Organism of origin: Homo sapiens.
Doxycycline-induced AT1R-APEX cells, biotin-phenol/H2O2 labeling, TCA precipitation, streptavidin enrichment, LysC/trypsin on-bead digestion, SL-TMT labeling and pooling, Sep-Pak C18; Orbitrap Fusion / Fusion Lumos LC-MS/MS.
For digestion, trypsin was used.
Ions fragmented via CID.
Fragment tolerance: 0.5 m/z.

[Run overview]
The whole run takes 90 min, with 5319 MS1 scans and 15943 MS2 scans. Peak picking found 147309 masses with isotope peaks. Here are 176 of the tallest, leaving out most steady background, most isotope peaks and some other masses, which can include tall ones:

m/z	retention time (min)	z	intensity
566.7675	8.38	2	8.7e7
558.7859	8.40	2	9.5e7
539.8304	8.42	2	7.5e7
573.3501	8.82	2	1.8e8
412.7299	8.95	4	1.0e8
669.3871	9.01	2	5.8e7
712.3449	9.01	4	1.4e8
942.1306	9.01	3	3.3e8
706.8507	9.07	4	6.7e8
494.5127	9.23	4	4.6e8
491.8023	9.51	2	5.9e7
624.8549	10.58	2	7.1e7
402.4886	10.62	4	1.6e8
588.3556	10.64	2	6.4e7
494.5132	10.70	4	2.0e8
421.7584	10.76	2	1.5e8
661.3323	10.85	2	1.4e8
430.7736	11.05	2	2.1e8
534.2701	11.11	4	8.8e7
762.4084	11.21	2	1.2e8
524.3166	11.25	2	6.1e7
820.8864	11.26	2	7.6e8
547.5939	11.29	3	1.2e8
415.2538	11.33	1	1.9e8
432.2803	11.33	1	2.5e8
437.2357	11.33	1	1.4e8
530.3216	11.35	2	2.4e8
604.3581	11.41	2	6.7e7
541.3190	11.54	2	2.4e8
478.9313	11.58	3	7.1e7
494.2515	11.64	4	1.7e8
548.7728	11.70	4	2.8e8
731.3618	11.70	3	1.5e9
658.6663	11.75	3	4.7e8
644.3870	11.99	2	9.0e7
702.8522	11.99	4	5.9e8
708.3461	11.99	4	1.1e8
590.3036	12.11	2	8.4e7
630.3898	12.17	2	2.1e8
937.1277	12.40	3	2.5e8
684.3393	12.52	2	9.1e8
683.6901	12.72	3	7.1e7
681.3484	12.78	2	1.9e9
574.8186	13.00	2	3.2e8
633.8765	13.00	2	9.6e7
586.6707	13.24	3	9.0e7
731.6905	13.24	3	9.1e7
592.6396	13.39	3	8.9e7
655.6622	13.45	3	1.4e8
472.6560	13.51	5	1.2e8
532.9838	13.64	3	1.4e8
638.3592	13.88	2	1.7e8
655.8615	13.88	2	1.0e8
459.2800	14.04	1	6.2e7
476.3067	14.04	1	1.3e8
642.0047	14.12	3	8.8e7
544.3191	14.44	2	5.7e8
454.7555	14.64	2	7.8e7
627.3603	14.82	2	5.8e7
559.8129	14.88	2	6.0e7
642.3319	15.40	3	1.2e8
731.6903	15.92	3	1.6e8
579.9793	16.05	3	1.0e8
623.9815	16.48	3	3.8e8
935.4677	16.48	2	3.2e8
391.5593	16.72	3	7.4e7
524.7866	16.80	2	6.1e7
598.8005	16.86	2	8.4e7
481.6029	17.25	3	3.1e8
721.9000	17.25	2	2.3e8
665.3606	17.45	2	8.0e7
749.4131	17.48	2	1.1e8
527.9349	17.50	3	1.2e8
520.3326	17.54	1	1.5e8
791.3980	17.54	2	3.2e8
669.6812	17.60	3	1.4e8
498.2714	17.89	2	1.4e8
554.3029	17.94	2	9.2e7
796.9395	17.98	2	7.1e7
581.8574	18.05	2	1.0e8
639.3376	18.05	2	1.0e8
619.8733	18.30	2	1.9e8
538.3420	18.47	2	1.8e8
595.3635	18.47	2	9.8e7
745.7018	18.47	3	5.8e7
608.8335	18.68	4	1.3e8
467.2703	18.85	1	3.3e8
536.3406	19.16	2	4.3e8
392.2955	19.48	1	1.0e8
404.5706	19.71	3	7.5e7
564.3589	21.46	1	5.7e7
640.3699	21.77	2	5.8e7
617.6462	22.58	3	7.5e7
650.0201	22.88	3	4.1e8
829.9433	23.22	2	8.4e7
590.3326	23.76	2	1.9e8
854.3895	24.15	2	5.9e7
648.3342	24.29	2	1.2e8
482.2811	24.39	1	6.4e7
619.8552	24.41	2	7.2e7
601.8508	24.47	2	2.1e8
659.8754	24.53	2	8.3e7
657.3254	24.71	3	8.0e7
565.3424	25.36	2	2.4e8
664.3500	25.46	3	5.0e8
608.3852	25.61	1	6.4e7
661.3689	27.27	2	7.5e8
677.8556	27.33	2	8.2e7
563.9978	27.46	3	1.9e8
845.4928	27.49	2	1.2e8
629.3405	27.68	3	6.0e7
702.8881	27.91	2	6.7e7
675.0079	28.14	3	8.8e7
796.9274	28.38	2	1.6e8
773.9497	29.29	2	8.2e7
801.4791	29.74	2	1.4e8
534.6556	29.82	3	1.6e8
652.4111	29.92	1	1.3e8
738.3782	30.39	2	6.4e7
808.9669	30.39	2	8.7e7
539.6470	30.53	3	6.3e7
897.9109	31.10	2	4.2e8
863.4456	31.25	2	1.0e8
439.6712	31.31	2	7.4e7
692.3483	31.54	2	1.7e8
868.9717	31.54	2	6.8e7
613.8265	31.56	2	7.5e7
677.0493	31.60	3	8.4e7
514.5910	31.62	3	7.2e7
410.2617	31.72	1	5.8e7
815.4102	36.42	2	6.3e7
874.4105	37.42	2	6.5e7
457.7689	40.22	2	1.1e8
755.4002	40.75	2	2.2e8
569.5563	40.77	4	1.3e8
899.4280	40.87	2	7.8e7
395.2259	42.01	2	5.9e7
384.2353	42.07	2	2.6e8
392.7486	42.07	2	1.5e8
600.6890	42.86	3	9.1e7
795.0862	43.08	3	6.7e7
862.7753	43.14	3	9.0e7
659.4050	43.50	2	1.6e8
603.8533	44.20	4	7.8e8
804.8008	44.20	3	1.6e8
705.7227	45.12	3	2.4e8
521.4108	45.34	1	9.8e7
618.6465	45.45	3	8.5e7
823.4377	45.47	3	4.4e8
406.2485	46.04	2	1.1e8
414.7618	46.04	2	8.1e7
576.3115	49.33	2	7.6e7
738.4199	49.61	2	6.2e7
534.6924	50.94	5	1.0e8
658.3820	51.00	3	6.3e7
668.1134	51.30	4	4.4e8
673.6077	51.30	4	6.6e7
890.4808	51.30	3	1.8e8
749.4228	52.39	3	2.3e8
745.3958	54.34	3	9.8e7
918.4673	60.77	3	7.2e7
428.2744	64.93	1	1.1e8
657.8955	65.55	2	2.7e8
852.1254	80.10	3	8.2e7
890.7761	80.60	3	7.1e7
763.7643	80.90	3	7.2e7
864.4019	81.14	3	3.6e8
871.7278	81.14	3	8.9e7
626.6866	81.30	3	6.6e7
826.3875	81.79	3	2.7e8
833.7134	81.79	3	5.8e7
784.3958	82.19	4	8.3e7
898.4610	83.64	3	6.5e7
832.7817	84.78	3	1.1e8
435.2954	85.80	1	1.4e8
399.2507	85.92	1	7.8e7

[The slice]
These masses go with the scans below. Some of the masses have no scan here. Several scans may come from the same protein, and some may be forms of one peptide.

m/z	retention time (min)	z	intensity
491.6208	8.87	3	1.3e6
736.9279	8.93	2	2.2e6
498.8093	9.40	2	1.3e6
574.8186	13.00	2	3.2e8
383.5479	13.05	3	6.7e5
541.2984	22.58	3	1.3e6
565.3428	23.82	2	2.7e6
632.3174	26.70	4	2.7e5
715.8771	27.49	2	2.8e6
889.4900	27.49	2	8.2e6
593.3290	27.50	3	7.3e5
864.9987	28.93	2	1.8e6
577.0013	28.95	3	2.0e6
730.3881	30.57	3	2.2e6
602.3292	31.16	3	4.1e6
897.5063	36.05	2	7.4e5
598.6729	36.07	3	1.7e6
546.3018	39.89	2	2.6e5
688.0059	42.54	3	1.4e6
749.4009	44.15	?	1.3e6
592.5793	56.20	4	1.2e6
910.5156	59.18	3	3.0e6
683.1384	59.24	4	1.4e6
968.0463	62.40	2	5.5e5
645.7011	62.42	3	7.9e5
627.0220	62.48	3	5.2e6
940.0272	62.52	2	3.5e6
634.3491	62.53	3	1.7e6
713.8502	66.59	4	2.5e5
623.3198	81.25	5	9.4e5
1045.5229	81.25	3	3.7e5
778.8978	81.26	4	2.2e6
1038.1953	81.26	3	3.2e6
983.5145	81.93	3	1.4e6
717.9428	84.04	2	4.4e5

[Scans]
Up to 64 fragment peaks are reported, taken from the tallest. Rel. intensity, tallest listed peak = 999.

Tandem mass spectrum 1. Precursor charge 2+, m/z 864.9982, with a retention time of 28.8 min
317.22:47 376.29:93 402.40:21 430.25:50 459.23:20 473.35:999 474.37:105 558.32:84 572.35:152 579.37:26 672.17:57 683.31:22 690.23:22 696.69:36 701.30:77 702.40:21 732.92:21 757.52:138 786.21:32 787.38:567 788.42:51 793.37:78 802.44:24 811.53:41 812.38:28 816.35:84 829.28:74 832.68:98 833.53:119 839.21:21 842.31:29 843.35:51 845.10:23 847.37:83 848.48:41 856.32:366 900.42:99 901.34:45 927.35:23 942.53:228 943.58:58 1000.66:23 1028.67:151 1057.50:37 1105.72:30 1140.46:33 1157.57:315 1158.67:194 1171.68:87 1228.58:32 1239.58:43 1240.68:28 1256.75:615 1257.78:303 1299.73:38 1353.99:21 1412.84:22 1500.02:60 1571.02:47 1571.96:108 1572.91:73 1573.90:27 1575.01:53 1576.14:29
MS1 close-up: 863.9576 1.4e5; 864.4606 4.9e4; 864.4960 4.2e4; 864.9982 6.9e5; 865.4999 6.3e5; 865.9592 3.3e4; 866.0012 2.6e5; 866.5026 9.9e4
Peptide call: (+229.16)-SLQNDLQEVPK(+229.16) 99%
Interpreted peaks: 473.35: y2, 1256.75: b9, 787.38: b5, 856.32: p-H2O++, 1157.57: b8, 1257.78: b9 M+1, 942.53: y6, 1158.67: b8 M+1, 572.35: y3, 1028.67: b7, 474.37: y2 M+1, 900.42: b6, 376.29: y1, 1171.68: y8, 558.32: b3, 701.30: y4, 943.58: y6 M+1, 672.17: b4, 788.42: b5 M+1, 430.25: b2, 317.22: b1, 901.34: b6 M+1, 1239.58: b9-NH3, 811.53: y5-H2O, 1299.73: y9, 1057.50: y7, 1140.46: b8-NH3, 1228.58: a9, 1240.68: b9-NH3 M+1, 683.31: y4-H2O, 1412.84: y10, 702.40: y4 M+1, 402.40: a2

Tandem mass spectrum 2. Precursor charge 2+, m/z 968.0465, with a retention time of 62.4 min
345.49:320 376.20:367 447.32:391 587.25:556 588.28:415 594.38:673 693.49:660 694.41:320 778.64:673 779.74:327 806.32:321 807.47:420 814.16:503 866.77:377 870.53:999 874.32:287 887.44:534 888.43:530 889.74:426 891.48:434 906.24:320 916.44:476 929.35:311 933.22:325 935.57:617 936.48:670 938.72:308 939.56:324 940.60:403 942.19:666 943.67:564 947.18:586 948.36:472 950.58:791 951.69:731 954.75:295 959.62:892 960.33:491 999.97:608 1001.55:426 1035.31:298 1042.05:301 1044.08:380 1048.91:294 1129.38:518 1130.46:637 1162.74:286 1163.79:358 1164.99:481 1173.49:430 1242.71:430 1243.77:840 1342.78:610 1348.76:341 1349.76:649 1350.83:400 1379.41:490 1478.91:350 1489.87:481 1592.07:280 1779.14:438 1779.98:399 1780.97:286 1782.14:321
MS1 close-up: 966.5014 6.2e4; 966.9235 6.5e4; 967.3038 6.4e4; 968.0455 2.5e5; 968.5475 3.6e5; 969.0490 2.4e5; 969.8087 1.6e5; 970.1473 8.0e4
Peptide call: (+229.16)-DLEGENIEIVFAK(+229.16) 99%
Interpreted peaks: 594.38: y3, 693.49: y4, 935.57: y6, 587.25: b3, 887.44: b6, 1242.71: b9, 447.32: y2, 376.20: y1, 1348.76: y10, 694.41: y4 M+1, 1162.74: y8

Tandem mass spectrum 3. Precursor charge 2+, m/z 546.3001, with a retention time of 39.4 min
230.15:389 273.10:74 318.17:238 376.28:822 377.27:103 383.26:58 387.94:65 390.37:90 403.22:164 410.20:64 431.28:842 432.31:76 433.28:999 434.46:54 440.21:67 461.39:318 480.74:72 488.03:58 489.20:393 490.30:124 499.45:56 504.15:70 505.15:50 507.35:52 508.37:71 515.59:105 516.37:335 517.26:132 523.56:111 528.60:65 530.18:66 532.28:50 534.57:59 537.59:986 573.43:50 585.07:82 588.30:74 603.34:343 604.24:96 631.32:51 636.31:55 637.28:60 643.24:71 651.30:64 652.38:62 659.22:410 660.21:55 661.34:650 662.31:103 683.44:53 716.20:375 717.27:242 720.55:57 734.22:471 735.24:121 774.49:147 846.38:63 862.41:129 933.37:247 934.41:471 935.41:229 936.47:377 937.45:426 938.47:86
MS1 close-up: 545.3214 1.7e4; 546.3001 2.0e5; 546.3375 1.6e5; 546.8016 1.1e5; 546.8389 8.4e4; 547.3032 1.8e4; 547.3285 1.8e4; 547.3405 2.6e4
Peptide call: unidentified

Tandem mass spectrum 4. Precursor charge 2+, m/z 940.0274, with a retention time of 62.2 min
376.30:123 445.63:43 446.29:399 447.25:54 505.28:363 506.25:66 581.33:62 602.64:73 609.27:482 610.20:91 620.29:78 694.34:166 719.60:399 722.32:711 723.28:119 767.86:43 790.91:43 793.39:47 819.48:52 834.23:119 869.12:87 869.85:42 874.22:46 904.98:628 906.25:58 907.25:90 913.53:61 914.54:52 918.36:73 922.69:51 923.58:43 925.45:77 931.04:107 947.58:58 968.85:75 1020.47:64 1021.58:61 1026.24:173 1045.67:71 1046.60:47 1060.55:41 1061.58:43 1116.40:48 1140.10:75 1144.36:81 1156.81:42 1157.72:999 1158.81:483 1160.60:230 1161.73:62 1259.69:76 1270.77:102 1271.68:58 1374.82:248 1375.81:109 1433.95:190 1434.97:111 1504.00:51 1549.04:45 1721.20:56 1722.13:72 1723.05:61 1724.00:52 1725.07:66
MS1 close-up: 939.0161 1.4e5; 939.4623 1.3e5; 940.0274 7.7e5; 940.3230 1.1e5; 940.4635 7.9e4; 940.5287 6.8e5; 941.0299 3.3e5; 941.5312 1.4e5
Peptide call: (+229.16)-TDYIPLLDVDEK(+229.16) 99%
Interpreted peaks: 1157.72: y8, 722.32: b4, 1158.81: y8 M+1, 609.27: b3, 719.60: y4, 446.29: b2, 505.28: y2, 1374.82: b10, 1160.60: b8, 1433.95: y10, 694.34: a4, 376.30: y1, 834.23: y5, 723.28: b4 M+1, 1434.97: y10 M+1, 1375.81: b10 M+1, 931.04: p-H2O++, 1270.77: y9, 610.20: b3 M+1, 620.29: y3, 1259.69: b9, 1045.67: b7, 506.25: y2 M+1, 1161.73: b8 M+1, 581.33: a3, 947.58: y6, 1271.68: y9 M+1, 447.25: b2 M+1, 819.48: b5, 1504.00: b11, 1046.60: b7 M+1, 1549.04: y11, 1060.55: y7

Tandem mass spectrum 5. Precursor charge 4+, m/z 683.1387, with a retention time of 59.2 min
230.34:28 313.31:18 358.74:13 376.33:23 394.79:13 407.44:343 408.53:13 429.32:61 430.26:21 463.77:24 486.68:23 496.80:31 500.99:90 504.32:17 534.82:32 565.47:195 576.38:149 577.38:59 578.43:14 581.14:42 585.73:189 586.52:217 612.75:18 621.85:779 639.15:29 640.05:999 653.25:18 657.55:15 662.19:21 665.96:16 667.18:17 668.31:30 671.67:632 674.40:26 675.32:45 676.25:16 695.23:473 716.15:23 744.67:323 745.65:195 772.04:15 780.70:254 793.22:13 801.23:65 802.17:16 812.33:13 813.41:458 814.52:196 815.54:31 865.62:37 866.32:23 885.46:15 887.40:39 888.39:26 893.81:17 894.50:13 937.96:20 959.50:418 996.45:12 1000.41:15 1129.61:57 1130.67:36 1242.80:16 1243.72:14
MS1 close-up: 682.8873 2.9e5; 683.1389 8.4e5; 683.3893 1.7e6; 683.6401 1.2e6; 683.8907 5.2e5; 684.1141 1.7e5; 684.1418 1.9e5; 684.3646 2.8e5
Peptide call: (+229.16)-DLEGENIEIVFAK(+229.16)PPDQK(+229.16) 99%
Interpreted peaks: 621.85: b9++, 671.67: b10++, 695.23: y8++, 813.41: y5, 959.50: b13++, 407.44: y5++, 744.67: y9++, 780.70: b12++, 814.52: y5 M+1, 565.47: b8++, 585.73: y6++, 500.99: b7++, 801.23: y10++, 1129.61: b8, 887.40: b6, 865.62: y11++, 1130.67: b8 M+1, 496.80: y9+++, 888.39: b6 M+1, 376.33: y1

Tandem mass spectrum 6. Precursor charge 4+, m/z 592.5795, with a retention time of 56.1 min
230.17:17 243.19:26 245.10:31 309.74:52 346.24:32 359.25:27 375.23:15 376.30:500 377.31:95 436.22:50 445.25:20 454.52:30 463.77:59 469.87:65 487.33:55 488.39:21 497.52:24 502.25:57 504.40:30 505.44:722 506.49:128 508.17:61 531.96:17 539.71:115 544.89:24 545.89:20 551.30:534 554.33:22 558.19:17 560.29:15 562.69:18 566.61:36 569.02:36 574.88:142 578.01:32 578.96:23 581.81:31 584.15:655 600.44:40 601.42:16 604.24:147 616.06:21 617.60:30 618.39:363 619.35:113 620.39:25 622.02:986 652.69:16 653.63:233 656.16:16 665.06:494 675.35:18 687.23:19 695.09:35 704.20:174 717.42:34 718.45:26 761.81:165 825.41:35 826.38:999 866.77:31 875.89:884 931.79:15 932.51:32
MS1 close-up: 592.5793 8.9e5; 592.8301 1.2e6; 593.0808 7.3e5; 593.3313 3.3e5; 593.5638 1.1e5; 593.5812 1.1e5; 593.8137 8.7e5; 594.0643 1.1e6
Peptide call: (+229.16)-HPQFPAGLEVTDEVLEK(+229.16) 99%
Interpreted peaks: 826.38: b13++, 875.89: b14++, 505.44: y2, 376.30: y1, 618.39: y3, 653.63: b10++, 704.20: b11++, 761.81: b12++, 604.24: b9++, 506.49: y2 M+1, 539.71: b8++, 619.35: y3 M+1, 377.31: y1 M+1, 487.33: y2-H2O, 436.22: a2, 600.44: y3-H2O, 717.42: y4, 601.42: y3-H2O M+1

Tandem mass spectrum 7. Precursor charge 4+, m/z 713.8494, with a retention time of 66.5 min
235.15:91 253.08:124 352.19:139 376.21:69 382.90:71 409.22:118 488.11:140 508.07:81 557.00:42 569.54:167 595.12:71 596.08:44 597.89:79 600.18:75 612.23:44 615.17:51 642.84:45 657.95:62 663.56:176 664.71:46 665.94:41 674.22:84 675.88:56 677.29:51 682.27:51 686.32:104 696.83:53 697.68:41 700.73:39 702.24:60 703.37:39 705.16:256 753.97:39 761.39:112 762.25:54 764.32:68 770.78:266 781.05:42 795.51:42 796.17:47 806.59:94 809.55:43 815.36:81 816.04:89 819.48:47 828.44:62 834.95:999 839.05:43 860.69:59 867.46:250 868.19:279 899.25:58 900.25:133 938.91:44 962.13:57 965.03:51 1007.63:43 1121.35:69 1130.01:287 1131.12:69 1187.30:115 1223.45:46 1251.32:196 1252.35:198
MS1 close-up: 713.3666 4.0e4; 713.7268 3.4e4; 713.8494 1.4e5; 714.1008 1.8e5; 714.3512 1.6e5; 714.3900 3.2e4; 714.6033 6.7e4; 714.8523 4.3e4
Peptide call: (+229.16)-VHGQLPLYGMTIEESEDEWGVPH 99%
Interpreted peaks: 834.95: b13++, 1130.01: b18++, 770.78: b12++, 705.16: b11-H2O++ or y12-H2O++, 1251.32: b20++, 663.56: b10++, 569.54: b8++, 488.11: b7++, 352.19: y3, 253.08: y2, 409.22: y4, 761.39: b12-H2O++, 235.15: y2-H2O, 597.89: b9++, 382.90: b5++, 1007.63: b16++

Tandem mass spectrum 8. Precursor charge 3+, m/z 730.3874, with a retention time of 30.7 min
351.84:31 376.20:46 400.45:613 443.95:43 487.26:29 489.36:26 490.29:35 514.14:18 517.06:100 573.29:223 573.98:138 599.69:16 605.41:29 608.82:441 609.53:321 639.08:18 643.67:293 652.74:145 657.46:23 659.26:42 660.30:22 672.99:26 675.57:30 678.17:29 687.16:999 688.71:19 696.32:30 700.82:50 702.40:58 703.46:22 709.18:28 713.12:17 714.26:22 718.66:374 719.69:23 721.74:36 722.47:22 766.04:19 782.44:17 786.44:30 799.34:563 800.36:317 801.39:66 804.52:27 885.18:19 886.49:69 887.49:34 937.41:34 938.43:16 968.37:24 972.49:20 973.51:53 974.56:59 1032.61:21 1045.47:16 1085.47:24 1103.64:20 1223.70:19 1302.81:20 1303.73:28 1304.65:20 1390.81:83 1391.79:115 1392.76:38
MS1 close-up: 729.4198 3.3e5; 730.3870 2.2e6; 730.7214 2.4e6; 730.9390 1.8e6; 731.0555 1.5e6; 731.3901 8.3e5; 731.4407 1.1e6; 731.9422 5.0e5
Peptide call: (+229.16)-SSSPAPEFLASSPPDNK(+229.16) 99%
Interpreted peaks: 687.16: b12-H2O++, 400.45: y5++, 799.34: y5, 608.82: b10++, 800.36: y5 M+1, 643.67: b11-H2O++ or y10-H2O++, 573.29: b9++, 652.74: y10++ or b11++, 517.06: b8++, 1390.81: b12, 886.49: y6, 702.40: y4, 973.51: y7, 659.26: b5, 490.29: y2, 887.49: y6 M+1, 351.84: y4++, 487.26: y7++, 605.41: y3, 1303.73: b11, 660.30: b5 M+1, 703.46: y4 M+1, 1032.61: b8

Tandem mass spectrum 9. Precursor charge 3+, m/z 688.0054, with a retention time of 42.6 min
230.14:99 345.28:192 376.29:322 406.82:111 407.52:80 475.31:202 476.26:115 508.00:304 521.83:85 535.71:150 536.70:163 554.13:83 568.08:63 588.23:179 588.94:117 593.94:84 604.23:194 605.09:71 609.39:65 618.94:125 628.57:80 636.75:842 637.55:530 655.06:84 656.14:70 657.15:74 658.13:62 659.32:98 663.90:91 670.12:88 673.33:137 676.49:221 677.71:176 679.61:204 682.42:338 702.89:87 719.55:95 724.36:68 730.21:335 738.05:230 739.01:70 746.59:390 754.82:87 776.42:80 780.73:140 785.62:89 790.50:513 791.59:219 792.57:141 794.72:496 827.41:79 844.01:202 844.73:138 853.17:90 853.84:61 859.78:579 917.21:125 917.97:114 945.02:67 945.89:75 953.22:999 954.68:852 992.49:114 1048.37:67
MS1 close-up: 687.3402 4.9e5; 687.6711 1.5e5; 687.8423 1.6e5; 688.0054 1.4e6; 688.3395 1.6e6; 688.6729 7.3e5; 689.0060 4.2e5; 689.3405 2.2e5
Peptide call: (+229.16)-DMQPSMESDMALVK(+229.16) plus a sodium ion in place of a proton (+21.982 Da), site not determined 90%
Interpreted peaks: 636.75: b9++, 859.78: y13++, 790.50: y5, 794.72: b12++, 730.21: y11++, 376.29: y1, 508.00: y7++, 738.05: b11++, 791.59: y5 M+1, 475.31: y2, 844.01: b13++, 604.23: b3, 345.28: b1, 659.32: y4, 605.09: b3 M+1, 1048.37: b7

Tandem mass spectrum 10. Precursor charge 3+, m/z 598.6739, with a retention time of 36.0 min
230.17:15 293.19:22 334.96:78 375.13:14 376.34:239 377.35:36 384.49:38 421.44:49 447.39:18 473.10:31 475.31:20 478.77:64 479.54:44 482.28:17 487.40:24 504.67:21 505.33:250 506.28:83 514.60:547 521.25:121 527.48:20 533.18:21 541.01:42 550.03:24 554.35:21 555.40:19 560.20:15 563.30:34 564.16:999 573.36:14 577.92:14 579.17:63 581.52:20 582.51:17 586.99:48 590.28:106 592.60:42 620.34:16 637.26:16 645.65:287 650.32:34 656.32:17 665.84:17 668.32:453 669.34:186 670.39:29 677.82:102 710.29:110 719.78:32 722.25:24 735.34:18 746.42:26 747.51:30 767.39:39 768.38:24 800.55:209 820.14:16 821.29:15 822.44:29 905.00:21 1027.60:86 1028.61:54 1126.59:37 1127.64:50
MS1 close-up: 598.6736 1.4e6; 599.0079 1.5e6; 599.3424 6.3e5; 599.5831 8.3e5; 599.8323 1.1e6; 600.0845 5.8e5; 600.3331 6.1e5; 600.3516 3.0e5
Peptide call: (+229.16)-ALIENADAVYEK(+229.16) 99%
Interpreted peaks: 564.16: b9++, 514.60: b8++, 668.32: y3, 645.65: b10++, 505.33: y2, 376.34: y1, 669.34: y3 M+1, 710.29: b11++, 1027.60: b8, 506.28: y2 M+1, 478.77: b7++, 1028.61: b8 M+1, 421.44: b6++, 767.39: y4, 1126.59: b9, 377.35: y1 M+1, 650.32: y3-H2O, 747.51: y11++, 768.38: y4 M+1, 487.40: y2-H2O, 527.48: b3

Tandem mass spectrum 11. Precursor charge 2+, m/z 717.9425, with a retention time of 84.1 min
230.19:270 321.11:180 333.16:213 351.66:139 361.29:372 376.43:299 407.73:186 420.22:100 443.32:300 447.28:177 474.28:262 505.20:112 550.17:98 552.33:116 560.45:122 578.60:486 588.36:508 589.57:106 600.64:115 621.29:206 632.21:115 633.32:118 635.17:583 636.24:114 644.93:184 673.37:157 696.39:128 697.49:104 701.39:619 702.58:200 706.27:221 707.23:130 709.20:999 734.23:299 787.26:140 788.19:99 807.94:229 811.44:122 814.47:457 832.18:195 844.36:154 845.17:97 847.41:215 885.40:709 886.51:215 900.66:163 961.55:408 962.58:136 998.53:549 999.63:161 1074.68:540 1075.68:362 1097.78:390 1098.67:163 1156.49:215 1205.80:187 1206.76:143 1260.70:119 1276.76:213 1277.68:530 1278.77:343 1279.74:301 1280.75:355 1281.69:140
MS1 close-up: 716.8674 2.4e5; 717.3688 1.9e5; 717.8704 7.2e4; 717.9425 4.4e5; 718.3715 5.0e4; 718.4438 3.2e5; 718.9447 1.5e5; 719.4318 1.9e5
Peptide call: (+229.16)-MLNILALVYR 99%
Interpreted peaks: 709.20: p-H2O++, 885.40: b6, 701.39: b4, 998.53: b7, 1074.68: y9, 588.36: b3, 814.47: b5, 961.55: y8, 1097.78: b8, 361.29: b1, 1075.68: y9 M+1, 734.23: y6, 474.28: b2, 847.41: y7, 886.51: b6 M+1, 333.16: a1, 621.29: y5, 702.58: b4 M+1, 321.11: y2-NH3, 1098.67: b8 M+1, 999.63: b7 M+1, 673.37: a4, 962.58: y8 M+1, 560.45: a3, 1260.70: b9, 420.22: y3-NH3, 550.17: y4

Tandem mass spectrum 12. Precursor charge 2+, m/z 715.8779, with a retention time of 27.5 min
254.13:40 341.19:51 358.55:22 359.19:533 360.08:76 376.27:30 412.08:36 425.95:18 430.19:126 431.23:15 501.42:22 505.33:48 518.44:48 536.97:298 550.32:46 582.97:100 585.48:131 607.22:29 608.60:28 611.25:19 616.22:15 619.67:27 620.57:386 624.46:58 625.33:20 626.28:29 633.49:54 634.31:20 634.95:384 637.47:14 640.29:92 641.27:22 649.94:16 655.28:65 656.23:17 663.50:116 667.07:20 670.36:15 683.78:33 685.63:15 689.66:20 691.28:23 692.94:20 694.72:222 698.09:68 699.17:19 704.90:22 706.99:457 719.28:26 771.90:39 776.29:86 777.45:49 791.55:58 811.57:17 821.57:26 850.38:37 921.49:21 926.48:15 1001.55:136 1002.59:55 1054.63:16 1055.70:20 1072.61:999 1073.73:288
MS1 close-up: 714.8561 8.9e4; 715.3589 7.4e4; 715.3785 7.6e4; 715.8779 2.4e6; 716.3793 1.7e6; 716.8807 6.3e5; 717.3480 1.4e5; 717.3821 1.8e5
Peptide call: (+229.16)-FQDVGPQAPVGS 99%
Interpreted peaks: 1072.61: b8, 359.19: y4, 706.99: p-H2O++, 1073.73: b8 M+1, 1001.55: b7, 430.19: y5, 776.29: b5, 360.08: y4 M+1, 655.28: y7, 1002.59: b7 M+1, 341.19: y4-H2O, 777.45: b5 M+1, 505.33: b2, 719.28: b4, 656.23: y7 M+1, 431.23: y5 M+1

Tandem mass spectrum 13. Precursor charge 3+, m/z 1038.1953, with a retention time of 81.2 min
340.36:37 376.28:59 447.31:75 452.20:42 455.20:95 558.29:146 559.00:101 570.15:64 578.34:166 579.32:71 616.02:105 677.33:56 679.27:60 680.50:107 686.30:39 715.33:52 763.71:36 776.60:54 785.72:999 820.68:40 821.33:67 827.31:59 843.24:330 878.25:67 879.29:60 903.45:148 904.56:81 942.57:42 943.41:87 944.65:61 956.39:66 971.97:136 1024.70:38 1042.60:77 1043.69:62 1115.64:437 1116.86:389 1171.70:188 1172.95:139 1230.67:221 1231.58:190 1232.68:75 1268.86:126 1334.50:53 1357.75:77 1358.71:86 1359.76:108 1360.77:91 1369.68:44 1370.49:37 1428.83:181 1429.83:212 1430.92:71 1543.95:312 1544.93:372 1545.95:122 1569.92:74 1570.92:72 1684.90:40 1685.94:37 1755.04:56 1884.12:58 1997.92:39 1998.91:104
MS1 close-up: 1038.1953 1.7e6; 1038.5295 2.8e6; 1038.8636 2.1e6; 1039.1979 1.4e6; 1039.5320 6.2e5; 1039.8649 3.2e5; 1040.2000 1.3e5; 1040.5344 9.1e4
Peptide call: (+229.16)-VWGNVGTVEWADPIEDPDPEVMAK(+229.16) 99%
Interpreted peaks: 785.72: y12++, 1115.64: y8, 1544.93: b12 M+1, 843.24: y13++, 1543.95: b12, 1230.67: y9, 1231.58: y9 M+1, 1171.70: b9, 1428.83: b11, 578.34: y3, 903.45: y6, 558.29: y8++, 971.97: y15++, 1359.76: y10, 680.50: y10++, 616.02: y9++, 1360.77: y10 M+1, 904.56: y6 M+1, 1357.75: b10, 1042.60: b8, 447.31: y2, 1569.92: y12, 1570.92: y12 M+1, 579.32: y3 M+1, 1043.69: b8 M+1, 376.28: y1, 776.60: y12-H2O++, 1684.90: y13, 1997.92: b16, 686.30: b4, 1024.70: b8-H2O, 1685.94: y13 M+1

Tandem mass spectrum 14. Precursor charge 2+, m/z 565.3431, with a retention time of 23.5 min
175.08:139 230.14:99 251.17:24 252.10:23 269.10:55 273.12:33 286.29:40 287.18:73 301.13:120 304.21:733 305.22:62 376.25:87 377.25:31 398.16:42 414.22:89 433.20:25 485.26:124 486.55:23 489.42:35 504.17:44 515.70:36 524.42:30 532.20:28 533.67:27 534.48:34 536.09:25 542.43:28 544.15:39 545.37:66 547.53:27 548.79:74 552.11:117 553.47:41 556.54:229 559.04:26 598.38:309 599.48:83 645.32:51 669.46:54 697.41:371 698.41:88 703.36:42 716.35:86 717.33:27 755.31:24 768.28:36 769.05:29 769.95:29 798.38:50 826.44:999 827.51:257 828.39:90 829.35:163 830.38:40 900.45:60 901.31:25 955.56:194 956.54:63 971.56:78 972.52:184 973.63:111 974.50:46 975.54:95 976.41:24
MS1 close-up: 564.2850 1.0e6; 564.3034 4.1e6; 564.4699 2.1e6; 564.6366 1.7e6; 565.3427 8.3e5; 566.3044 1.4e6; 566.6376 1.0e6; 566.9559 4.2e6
Peptide call: (+229.16)-ALALVEER 99%
Interpreted peaks: 826.44: b6, 304.21: y2, 697.41: b5, 598.38: b4, 827.51: b6 M+1, 556.54: p-H2O++, 955.56: b7, 829.35: y7, 175.08: y1, 485.26: b3, 301.13: b1, 414.22: b2, 698.41: b5 M+1, 716.35: y6, 599.48: b4 M+1, 956.54: b7 M+1, 669.46: a5, 645.32: y5, 830.38: y7 M+1, 273.12: a1, 532.20: y4, 717.33: y6 M+1, 433.20: y3

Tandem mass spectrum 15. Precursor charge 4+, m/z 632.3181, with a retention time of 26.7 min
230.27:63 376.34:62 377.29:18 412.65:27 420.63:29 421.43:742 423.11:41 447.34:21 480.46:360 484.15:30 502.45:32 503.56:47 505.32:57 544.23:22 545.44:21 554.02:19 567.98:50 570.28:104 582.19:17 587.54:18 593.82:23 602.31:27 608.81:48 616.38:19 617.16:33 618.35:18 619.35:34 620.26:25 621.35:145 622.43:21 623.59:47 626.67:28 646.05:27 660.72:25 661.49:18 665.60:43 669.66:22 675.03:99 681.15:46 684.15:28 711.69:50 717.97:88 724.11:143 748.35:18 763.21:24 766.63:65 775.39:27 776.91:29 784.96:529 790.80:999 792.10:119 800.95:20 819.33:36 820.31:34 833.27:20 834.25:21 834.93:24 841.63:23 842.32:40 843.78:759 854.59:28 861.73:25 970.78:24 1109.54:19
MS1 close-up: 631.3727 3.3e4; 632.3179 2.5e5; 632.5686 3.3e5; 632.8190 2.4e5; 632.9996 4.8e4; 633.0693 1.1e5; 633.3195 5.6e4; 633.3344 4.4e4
Peptide call: (+229.16)-K(+229.16)QEDFMTTMDANEEK(+229.16) + a sodium ion in place of a proton (+21.982 Da) (site open) 90%
Interpreted peaks: 843.78: b10++, 421.43: y5++, 480.46: b4++, 376.34: y1, 505.32: y2, 544.23: y7++, 377.29: y1 M+1

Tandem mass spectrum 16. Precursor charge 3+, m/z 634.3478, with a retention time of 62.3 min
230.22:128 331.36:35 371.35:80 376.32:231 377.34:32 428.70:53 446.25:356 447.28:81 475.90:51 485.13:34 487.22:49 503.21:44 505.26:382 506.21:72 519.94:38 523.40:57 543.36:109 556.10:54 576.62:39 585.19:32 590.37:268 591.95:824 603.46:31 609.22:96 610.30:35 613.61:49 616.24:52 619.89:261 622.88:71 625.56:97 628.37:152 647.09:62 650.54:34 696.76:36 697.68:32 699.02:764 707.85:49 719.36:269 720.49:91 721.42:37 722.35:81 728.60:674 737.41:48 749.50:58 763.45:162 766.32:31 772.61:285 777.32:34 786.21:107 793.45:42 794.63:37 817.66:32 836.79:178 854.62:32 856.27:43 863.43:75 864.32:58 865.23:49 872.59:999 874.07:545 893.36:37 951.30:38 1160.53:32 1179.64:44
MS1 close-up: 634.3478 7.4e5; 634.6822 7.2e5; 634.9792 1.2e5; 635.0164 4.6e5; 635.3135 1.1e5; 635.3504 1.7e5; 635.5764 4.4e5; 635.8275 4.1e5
Peptide call: not identified

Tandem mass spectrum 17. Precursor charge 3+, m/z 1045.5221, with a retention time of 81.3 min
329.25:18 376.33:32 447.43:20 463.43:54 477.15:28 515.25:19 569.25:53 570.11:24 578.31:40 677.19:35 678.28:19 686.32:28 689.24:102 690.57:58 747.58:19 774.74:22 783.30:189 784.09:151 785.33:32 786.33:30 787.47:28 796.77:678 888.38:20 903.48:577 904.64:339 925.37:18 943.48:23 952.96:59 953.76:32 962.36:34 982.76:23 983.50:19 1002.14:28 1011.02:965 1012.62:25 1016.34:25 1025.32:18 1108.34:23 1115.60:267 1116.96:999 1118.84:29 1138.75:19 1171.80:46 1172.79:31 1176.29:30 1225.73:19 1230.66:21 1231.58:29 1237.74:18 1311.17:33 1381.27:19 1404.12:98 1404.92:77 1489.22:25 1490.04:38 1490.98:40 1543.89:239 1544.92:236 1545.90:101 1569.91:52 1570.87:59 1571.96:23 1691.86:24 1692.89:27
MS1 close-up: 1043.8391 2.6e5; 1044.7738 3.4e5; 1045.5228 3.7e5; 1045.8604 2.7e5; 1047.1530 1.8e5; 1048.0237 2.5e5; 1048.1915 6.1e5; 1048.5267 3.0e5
Peptide call: not identified

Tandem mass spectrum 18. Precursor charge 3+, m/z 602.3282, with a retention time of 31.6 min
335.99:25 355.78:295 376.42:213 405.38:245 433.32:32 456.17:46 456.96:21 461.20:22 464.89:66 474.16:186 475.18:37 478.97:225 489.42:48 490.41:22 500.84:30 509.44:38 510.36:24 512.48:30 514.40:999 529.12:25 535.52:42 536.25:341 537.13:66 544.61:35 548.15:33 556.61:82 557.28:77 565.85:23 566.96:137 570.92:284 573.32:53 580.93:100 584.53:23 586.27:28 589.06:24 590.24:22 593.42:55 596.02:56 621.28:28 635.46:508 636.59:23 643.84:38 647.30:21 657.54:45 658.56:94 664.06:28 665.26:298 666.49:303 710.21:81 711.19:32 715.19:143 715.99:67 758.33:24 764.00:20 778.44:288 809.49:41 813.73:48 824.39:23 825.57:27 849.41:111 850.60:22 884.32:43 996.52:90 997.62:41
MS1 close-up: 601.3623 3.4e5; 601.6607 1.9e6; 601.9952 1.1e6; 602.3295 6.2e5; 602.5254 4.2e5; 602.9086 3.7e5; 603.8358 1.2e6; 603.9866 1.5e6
Peptide call: (+229.16)-EDVHVFALEC(+57.02)K(+229.16) 99%
Interpreted peaks: 514.40: b7++, 635.46: b9++, 536.25: y2, 666.49: y9++, 665.26: y3, 355.78: b4++, 778.44: y4, 570.92: b8++, 405.38: b5++, 478.97: b6++, 376.42: y1, 474.16: b2, 849.41: y5, 996.52: y6, 710.21: b4, 537.13: y2 M+1, 573.32: b3, 456.17: b2-H2O, 997.62: y6 M+1, 809.49: b5, 475.18: b2 M+1, 711.19: b4 M+1, 850.60: y5 M+1, 647.30: y3-H2O

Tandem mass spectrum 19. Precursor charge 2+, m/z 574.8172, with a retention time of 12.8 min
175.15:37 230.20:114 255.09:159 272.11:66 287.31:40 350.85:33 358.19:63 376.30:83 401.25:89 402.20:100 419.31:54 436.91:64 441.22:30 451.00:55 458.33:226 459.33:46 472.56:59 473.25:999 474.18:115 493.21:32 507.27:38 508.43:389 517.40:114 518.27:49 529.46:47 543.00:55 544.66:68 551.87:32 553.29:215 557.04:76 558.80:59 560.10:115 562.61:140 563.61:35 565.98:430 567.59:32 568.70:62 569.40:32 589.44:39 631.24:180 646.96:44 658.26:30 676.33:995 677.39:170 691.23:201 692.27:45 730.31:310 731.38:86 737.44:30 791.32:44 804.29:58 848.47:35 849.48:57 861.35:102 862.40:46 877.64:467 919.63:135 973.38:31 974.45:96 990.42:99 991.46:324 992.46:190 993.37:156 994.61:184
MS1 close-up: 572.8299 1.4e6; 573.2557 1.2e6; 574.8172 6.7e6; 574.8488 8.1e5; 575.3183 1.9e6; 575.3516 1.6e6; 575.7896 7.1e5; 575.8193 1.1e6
Peptide call: (+229.16)-GADSAVFPR 99%
Interpreted peaks: 473.25: b3, 676.33: y6, 565.98: p-H2O++, 730.31: b6, 631.24: b5, 677.39: y6 M+1, 255.09: y2-NH3, 474.18: b3 M+1, 560.10: b4, 402.20: y3-NH3, 974.45: b8, 401.25: y3-H2O, 731.38: b6 M+1, 272.11: y2, 358.19: b2, 419.31: y3, 791.32: y7, 589.44: y5, 175.15: y1, 658.26: y6-H2O

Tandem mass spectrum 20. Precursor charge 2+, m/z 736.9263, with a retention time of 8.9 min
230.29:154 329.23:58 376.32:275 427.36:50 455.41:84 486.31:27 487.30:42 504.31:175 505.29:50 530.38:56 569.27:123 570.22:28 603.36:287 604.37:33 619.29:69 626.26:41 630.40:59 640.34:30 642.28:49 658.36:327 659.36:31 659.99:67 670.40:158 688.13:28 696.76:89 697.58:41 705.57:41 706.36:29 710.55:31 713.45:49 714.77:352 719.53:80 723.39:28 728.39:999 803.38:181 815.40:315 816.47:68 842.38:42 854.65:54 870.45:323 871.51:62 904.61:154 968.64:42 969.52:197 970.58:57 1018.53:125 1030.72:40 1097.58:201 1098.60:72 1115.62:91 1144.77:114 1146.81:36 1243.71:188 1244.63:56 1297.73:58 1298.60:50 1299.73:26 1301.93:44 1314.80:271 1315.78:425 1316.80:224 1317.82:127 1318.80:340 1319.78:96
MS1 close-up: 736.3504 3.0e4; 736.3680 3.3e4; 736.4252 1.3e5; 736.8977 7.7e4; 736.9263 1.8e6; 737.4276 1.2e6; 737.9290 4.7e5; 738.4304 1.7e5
Peptide call: (+229.16)-VNSQPVNEK(+229.16) 95%
Interpreted peaks: 728.39: p-H2O++, 658.36: b4, 815.40: y5, 376.32: y1, 1097.58: b8, 1144.77: y8, 1098.60: b8 M+1, 619.29: y3, 816.47: y5 M+1, 630.40: a4, 329.23: b1, 530.38: b3, 505.29: y2, 487.30: y2-H2O, 968.64: b7, 659.36: b4 M+1, 640.34: b4-H2O

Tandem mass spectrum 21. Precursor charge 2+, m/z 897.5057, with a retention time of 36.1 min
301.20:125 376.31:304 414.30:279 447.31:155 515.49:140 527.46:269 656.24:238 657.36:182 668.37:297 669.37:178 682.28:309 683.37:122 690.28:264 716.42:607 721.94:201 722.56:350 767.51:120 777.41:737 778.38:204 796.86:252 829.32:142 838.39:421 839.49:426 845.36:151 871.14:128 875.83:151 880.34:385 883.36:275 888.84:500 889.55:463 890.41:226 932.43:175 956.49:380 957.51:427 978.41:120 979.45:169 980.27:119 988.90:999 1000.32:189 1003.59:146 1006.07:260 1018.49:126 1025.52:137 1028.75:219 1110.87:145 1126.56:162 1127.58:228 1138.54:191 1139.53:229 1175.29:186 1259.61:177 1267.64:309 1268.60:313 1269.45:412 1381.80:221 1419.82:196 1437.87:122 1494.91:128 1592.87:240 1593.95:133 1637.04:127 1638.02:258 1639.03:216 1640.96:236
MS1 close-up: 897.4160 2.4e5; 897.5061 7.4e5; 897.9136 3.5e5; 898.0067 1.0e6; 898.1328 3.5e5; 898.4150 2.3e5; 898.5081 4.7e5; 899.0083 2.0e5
Same neutral mass as scan 10, at another charge and at about the same time. Shared peaks include that scan's b3, b9, y1, y3 and y4.
Peptide call: (+229.16)-ALIENADAVYEK(+229.16) 99%
Interpreted peaks: 888.84: p-H2O++, 838.39: y5, 956.49: b7, 1267.64: y9, 376.31: y1, 668.37: y3, 414.30: b2, 527.46: b3, 1138.54: y8, 1126.56: b9, 301.20: b1, 767.51: y4

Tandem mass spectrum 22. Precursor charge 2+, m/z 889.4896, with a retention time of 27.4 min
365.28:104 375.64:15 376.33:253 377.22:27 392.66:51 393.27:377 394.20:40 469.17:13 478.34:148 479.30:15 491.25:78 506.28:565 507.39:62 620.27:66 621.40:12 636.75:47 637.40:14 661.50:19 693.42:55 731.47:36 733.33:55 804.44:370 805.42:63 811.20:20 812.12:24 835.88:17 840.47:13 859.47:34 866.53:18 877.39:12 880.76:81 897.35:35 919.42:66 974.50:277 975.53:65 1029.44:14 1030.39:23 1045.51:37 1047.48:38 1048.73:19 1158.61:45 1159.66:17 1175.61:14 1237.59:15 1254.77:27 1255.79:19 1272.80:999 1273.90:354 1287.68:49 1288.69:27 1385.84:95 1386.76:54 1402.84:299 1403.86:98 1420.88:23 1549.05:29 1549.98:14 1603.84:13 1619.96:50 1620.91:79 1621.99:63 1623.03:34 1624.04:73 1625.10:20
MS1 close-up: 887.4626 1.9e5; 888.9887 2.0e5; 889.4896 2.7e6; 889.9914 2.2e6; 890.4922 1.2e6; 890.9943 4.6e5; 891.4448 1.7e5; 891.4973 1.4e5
Peptide call: (+229.16)-YIPQQDALEDK(+229.16) 99%
Interpreted peaks: 1272.80: y9, 506.28: b2, 393.27: b1, 804.44: y5, 1273.90: y9 M+1, 1402.84: b10, 974.50: b6, 376.33: y1, 478.34: a2, 365.28: a1, 1403.86: b10 M+1, 1385.84: y10, 880.76: p-H2O++, 491.25: y2, 919.42: y6, 620.27: y3, 975.53: b6 M+1, 805.42: y5 M+1, 507.39: b2 M+1, 693.42: y10++, 733.33: y4, 1386.76: y10 M+1, 1287.68: b9, 636.75: y9++, 394.20: b1 M+1, 1047.48: y7, 1045.51: b7, 731.47: b4, 859.47: b5, 1288.69: b9 M+1, 1254.77: y9-H2O, 377.22: y1 M+1, 1030.39: y7-NH3, 1255.79: y9-H2O M+1, 621.40: y3 M+1

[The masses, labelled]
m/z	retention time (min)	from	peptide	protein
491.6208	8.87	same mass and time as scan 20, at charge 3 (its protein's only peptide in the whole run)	(+229.16)-VNSQPVNEK(+229.16)	COBL (rests on one peptide)
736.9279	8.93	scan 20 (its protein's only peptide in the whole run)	(+229.16)-VNSQPVNEK(+229.16)	COBL (rests on one peptide)
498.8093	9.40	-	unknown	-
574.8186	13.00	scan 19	(+229.16)-GADSAVFPR	ATP11C
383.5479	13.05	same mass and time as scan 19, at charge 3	(+229.16)-GADSAVFPR	ATP11C
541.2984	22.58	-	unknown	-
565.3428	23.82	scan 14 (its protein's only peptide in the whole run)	(+229.16)-ALALVEER	SLC4A11 (rests on one peptide)
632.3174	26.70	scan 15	(+229.16)-K(+229.16)QEDFMTTMDANEEK(+229.16) and a sodium ion in place of a proton (+21.982 Da), position not fixed by the fragments	SPTBN1
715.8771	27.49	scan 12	(+229.16)-FQDVGPQAPVGS	DBNL
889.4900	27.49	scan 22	(+229.16)-YIPQQDALEDK(+229.16)	FARP1
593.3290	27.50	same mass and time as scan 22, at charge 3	(+229.16)-YIPQQDALEDK(+229.16)	FARP1
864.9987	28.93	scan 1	(+229.16)-SLQNDLQEVPK(+229.16)	SPART
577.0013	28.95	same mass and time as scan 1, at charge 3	(+229.16)-SLQNDLQEVPK(+229.16)	SPART
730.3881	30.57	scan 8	(+229.16)-SSSPAPEFLASSPPDNK(+229.16)	FARP1
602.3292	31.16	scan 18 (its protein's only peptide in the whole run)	(+229.16)-EDVHVFALEC(+57.02)K(+229.16)	PRIMPOL (rests on one peptide)
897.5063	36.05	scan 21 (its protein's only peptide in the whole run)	(+229.16)-ALIENADAVYEK(+229.16)	PLCL2 (rests on one peptide)
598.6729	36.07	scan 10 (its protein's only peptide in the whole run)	(+229.16)-ALIENADAVYEK(+229.16)	PLCL2 (rests on one peptide)
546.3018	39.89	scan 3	unknown	-
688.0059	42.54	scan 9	(+229.16)-DMQPSMESDMALVK(+229.16) and a sodium ion in place of a proton (+21.982 Da), position not fixed by the fragments	MAP4
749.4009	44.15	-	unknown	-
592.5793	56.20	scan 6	(+229.16)-HPQFPAGLEVTDEVLEK(+229.16)	HIP1R
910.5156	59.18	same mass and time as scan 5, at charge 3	(+229.16)-DLEGENIEIVFAK(+229.16)PPDQK(+229.16)	SYNCRIP
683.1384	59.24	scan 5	(+229.16)-DLEGENIEIVFAK(+229.16)PPDQK(+229.16)	SYNCRIP
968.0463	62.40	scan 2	(+229.16)-DLEGENIEIVFAK(+229.16)	SYNCRIP
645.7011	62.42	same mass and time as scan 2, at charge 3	(+229.16)-DLEGENIEIVFAK(+229.16)	SYNCRIP
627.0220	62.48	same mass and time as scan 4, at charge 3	(+229.16)-TDYIPLLDVDEK(+229.16)	MAP4
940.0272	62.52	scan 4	(+229.16)-TDYIPLLDVDEK(+229.16)	MAP4
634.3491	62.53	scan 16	unknown	-
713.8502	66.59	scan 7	(+229.16)-VHGQLPLYGMTIEESEDEWGVPH	FARP1
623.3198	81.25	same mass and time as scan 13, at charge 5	(+229.16)-VWGNVGTVEWADPIEDPDPEVMAK(+229.16)	SYNCRIP
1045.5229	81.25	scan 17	unknown	-
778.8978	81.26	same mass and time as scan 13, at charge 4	(+229.16)-VWGNVGTVEWADPIEDPDPEVMAK(+229.16)	SYNCRIP
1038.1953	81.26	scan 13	(+229.16)-VWGNVGTVEWADPIEDPDPEVMAK(+229.16)	SYNCRIP
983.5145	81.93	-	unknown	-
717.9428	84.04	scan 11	(+229.16)-MLNILALVYR	KLC1 (or a close relative)

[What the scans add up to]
- Scans 2, 5 and 13: 3 peptides of Heterogeneous nuclear ribonucleoprotein Q (SYNCRIP, O60506). These scans cover residues 313-336 and 395-412 of its 623 residues.
- Scans 4 and 9: 2 peptides of Microtubule-associated protein 4 (MAP4, P27816). These scans cover residues 45-56 and 291-304 of its 1152 residues.
- Scans 7, 8 and 22: 3 peptides of FERM, ARHGEF and pleckstrin domain-containing protein 1 (FARP1, Q9Y4F1). These scans cover residues 185-195, 801-823 and 861-877 of its 1045 residues.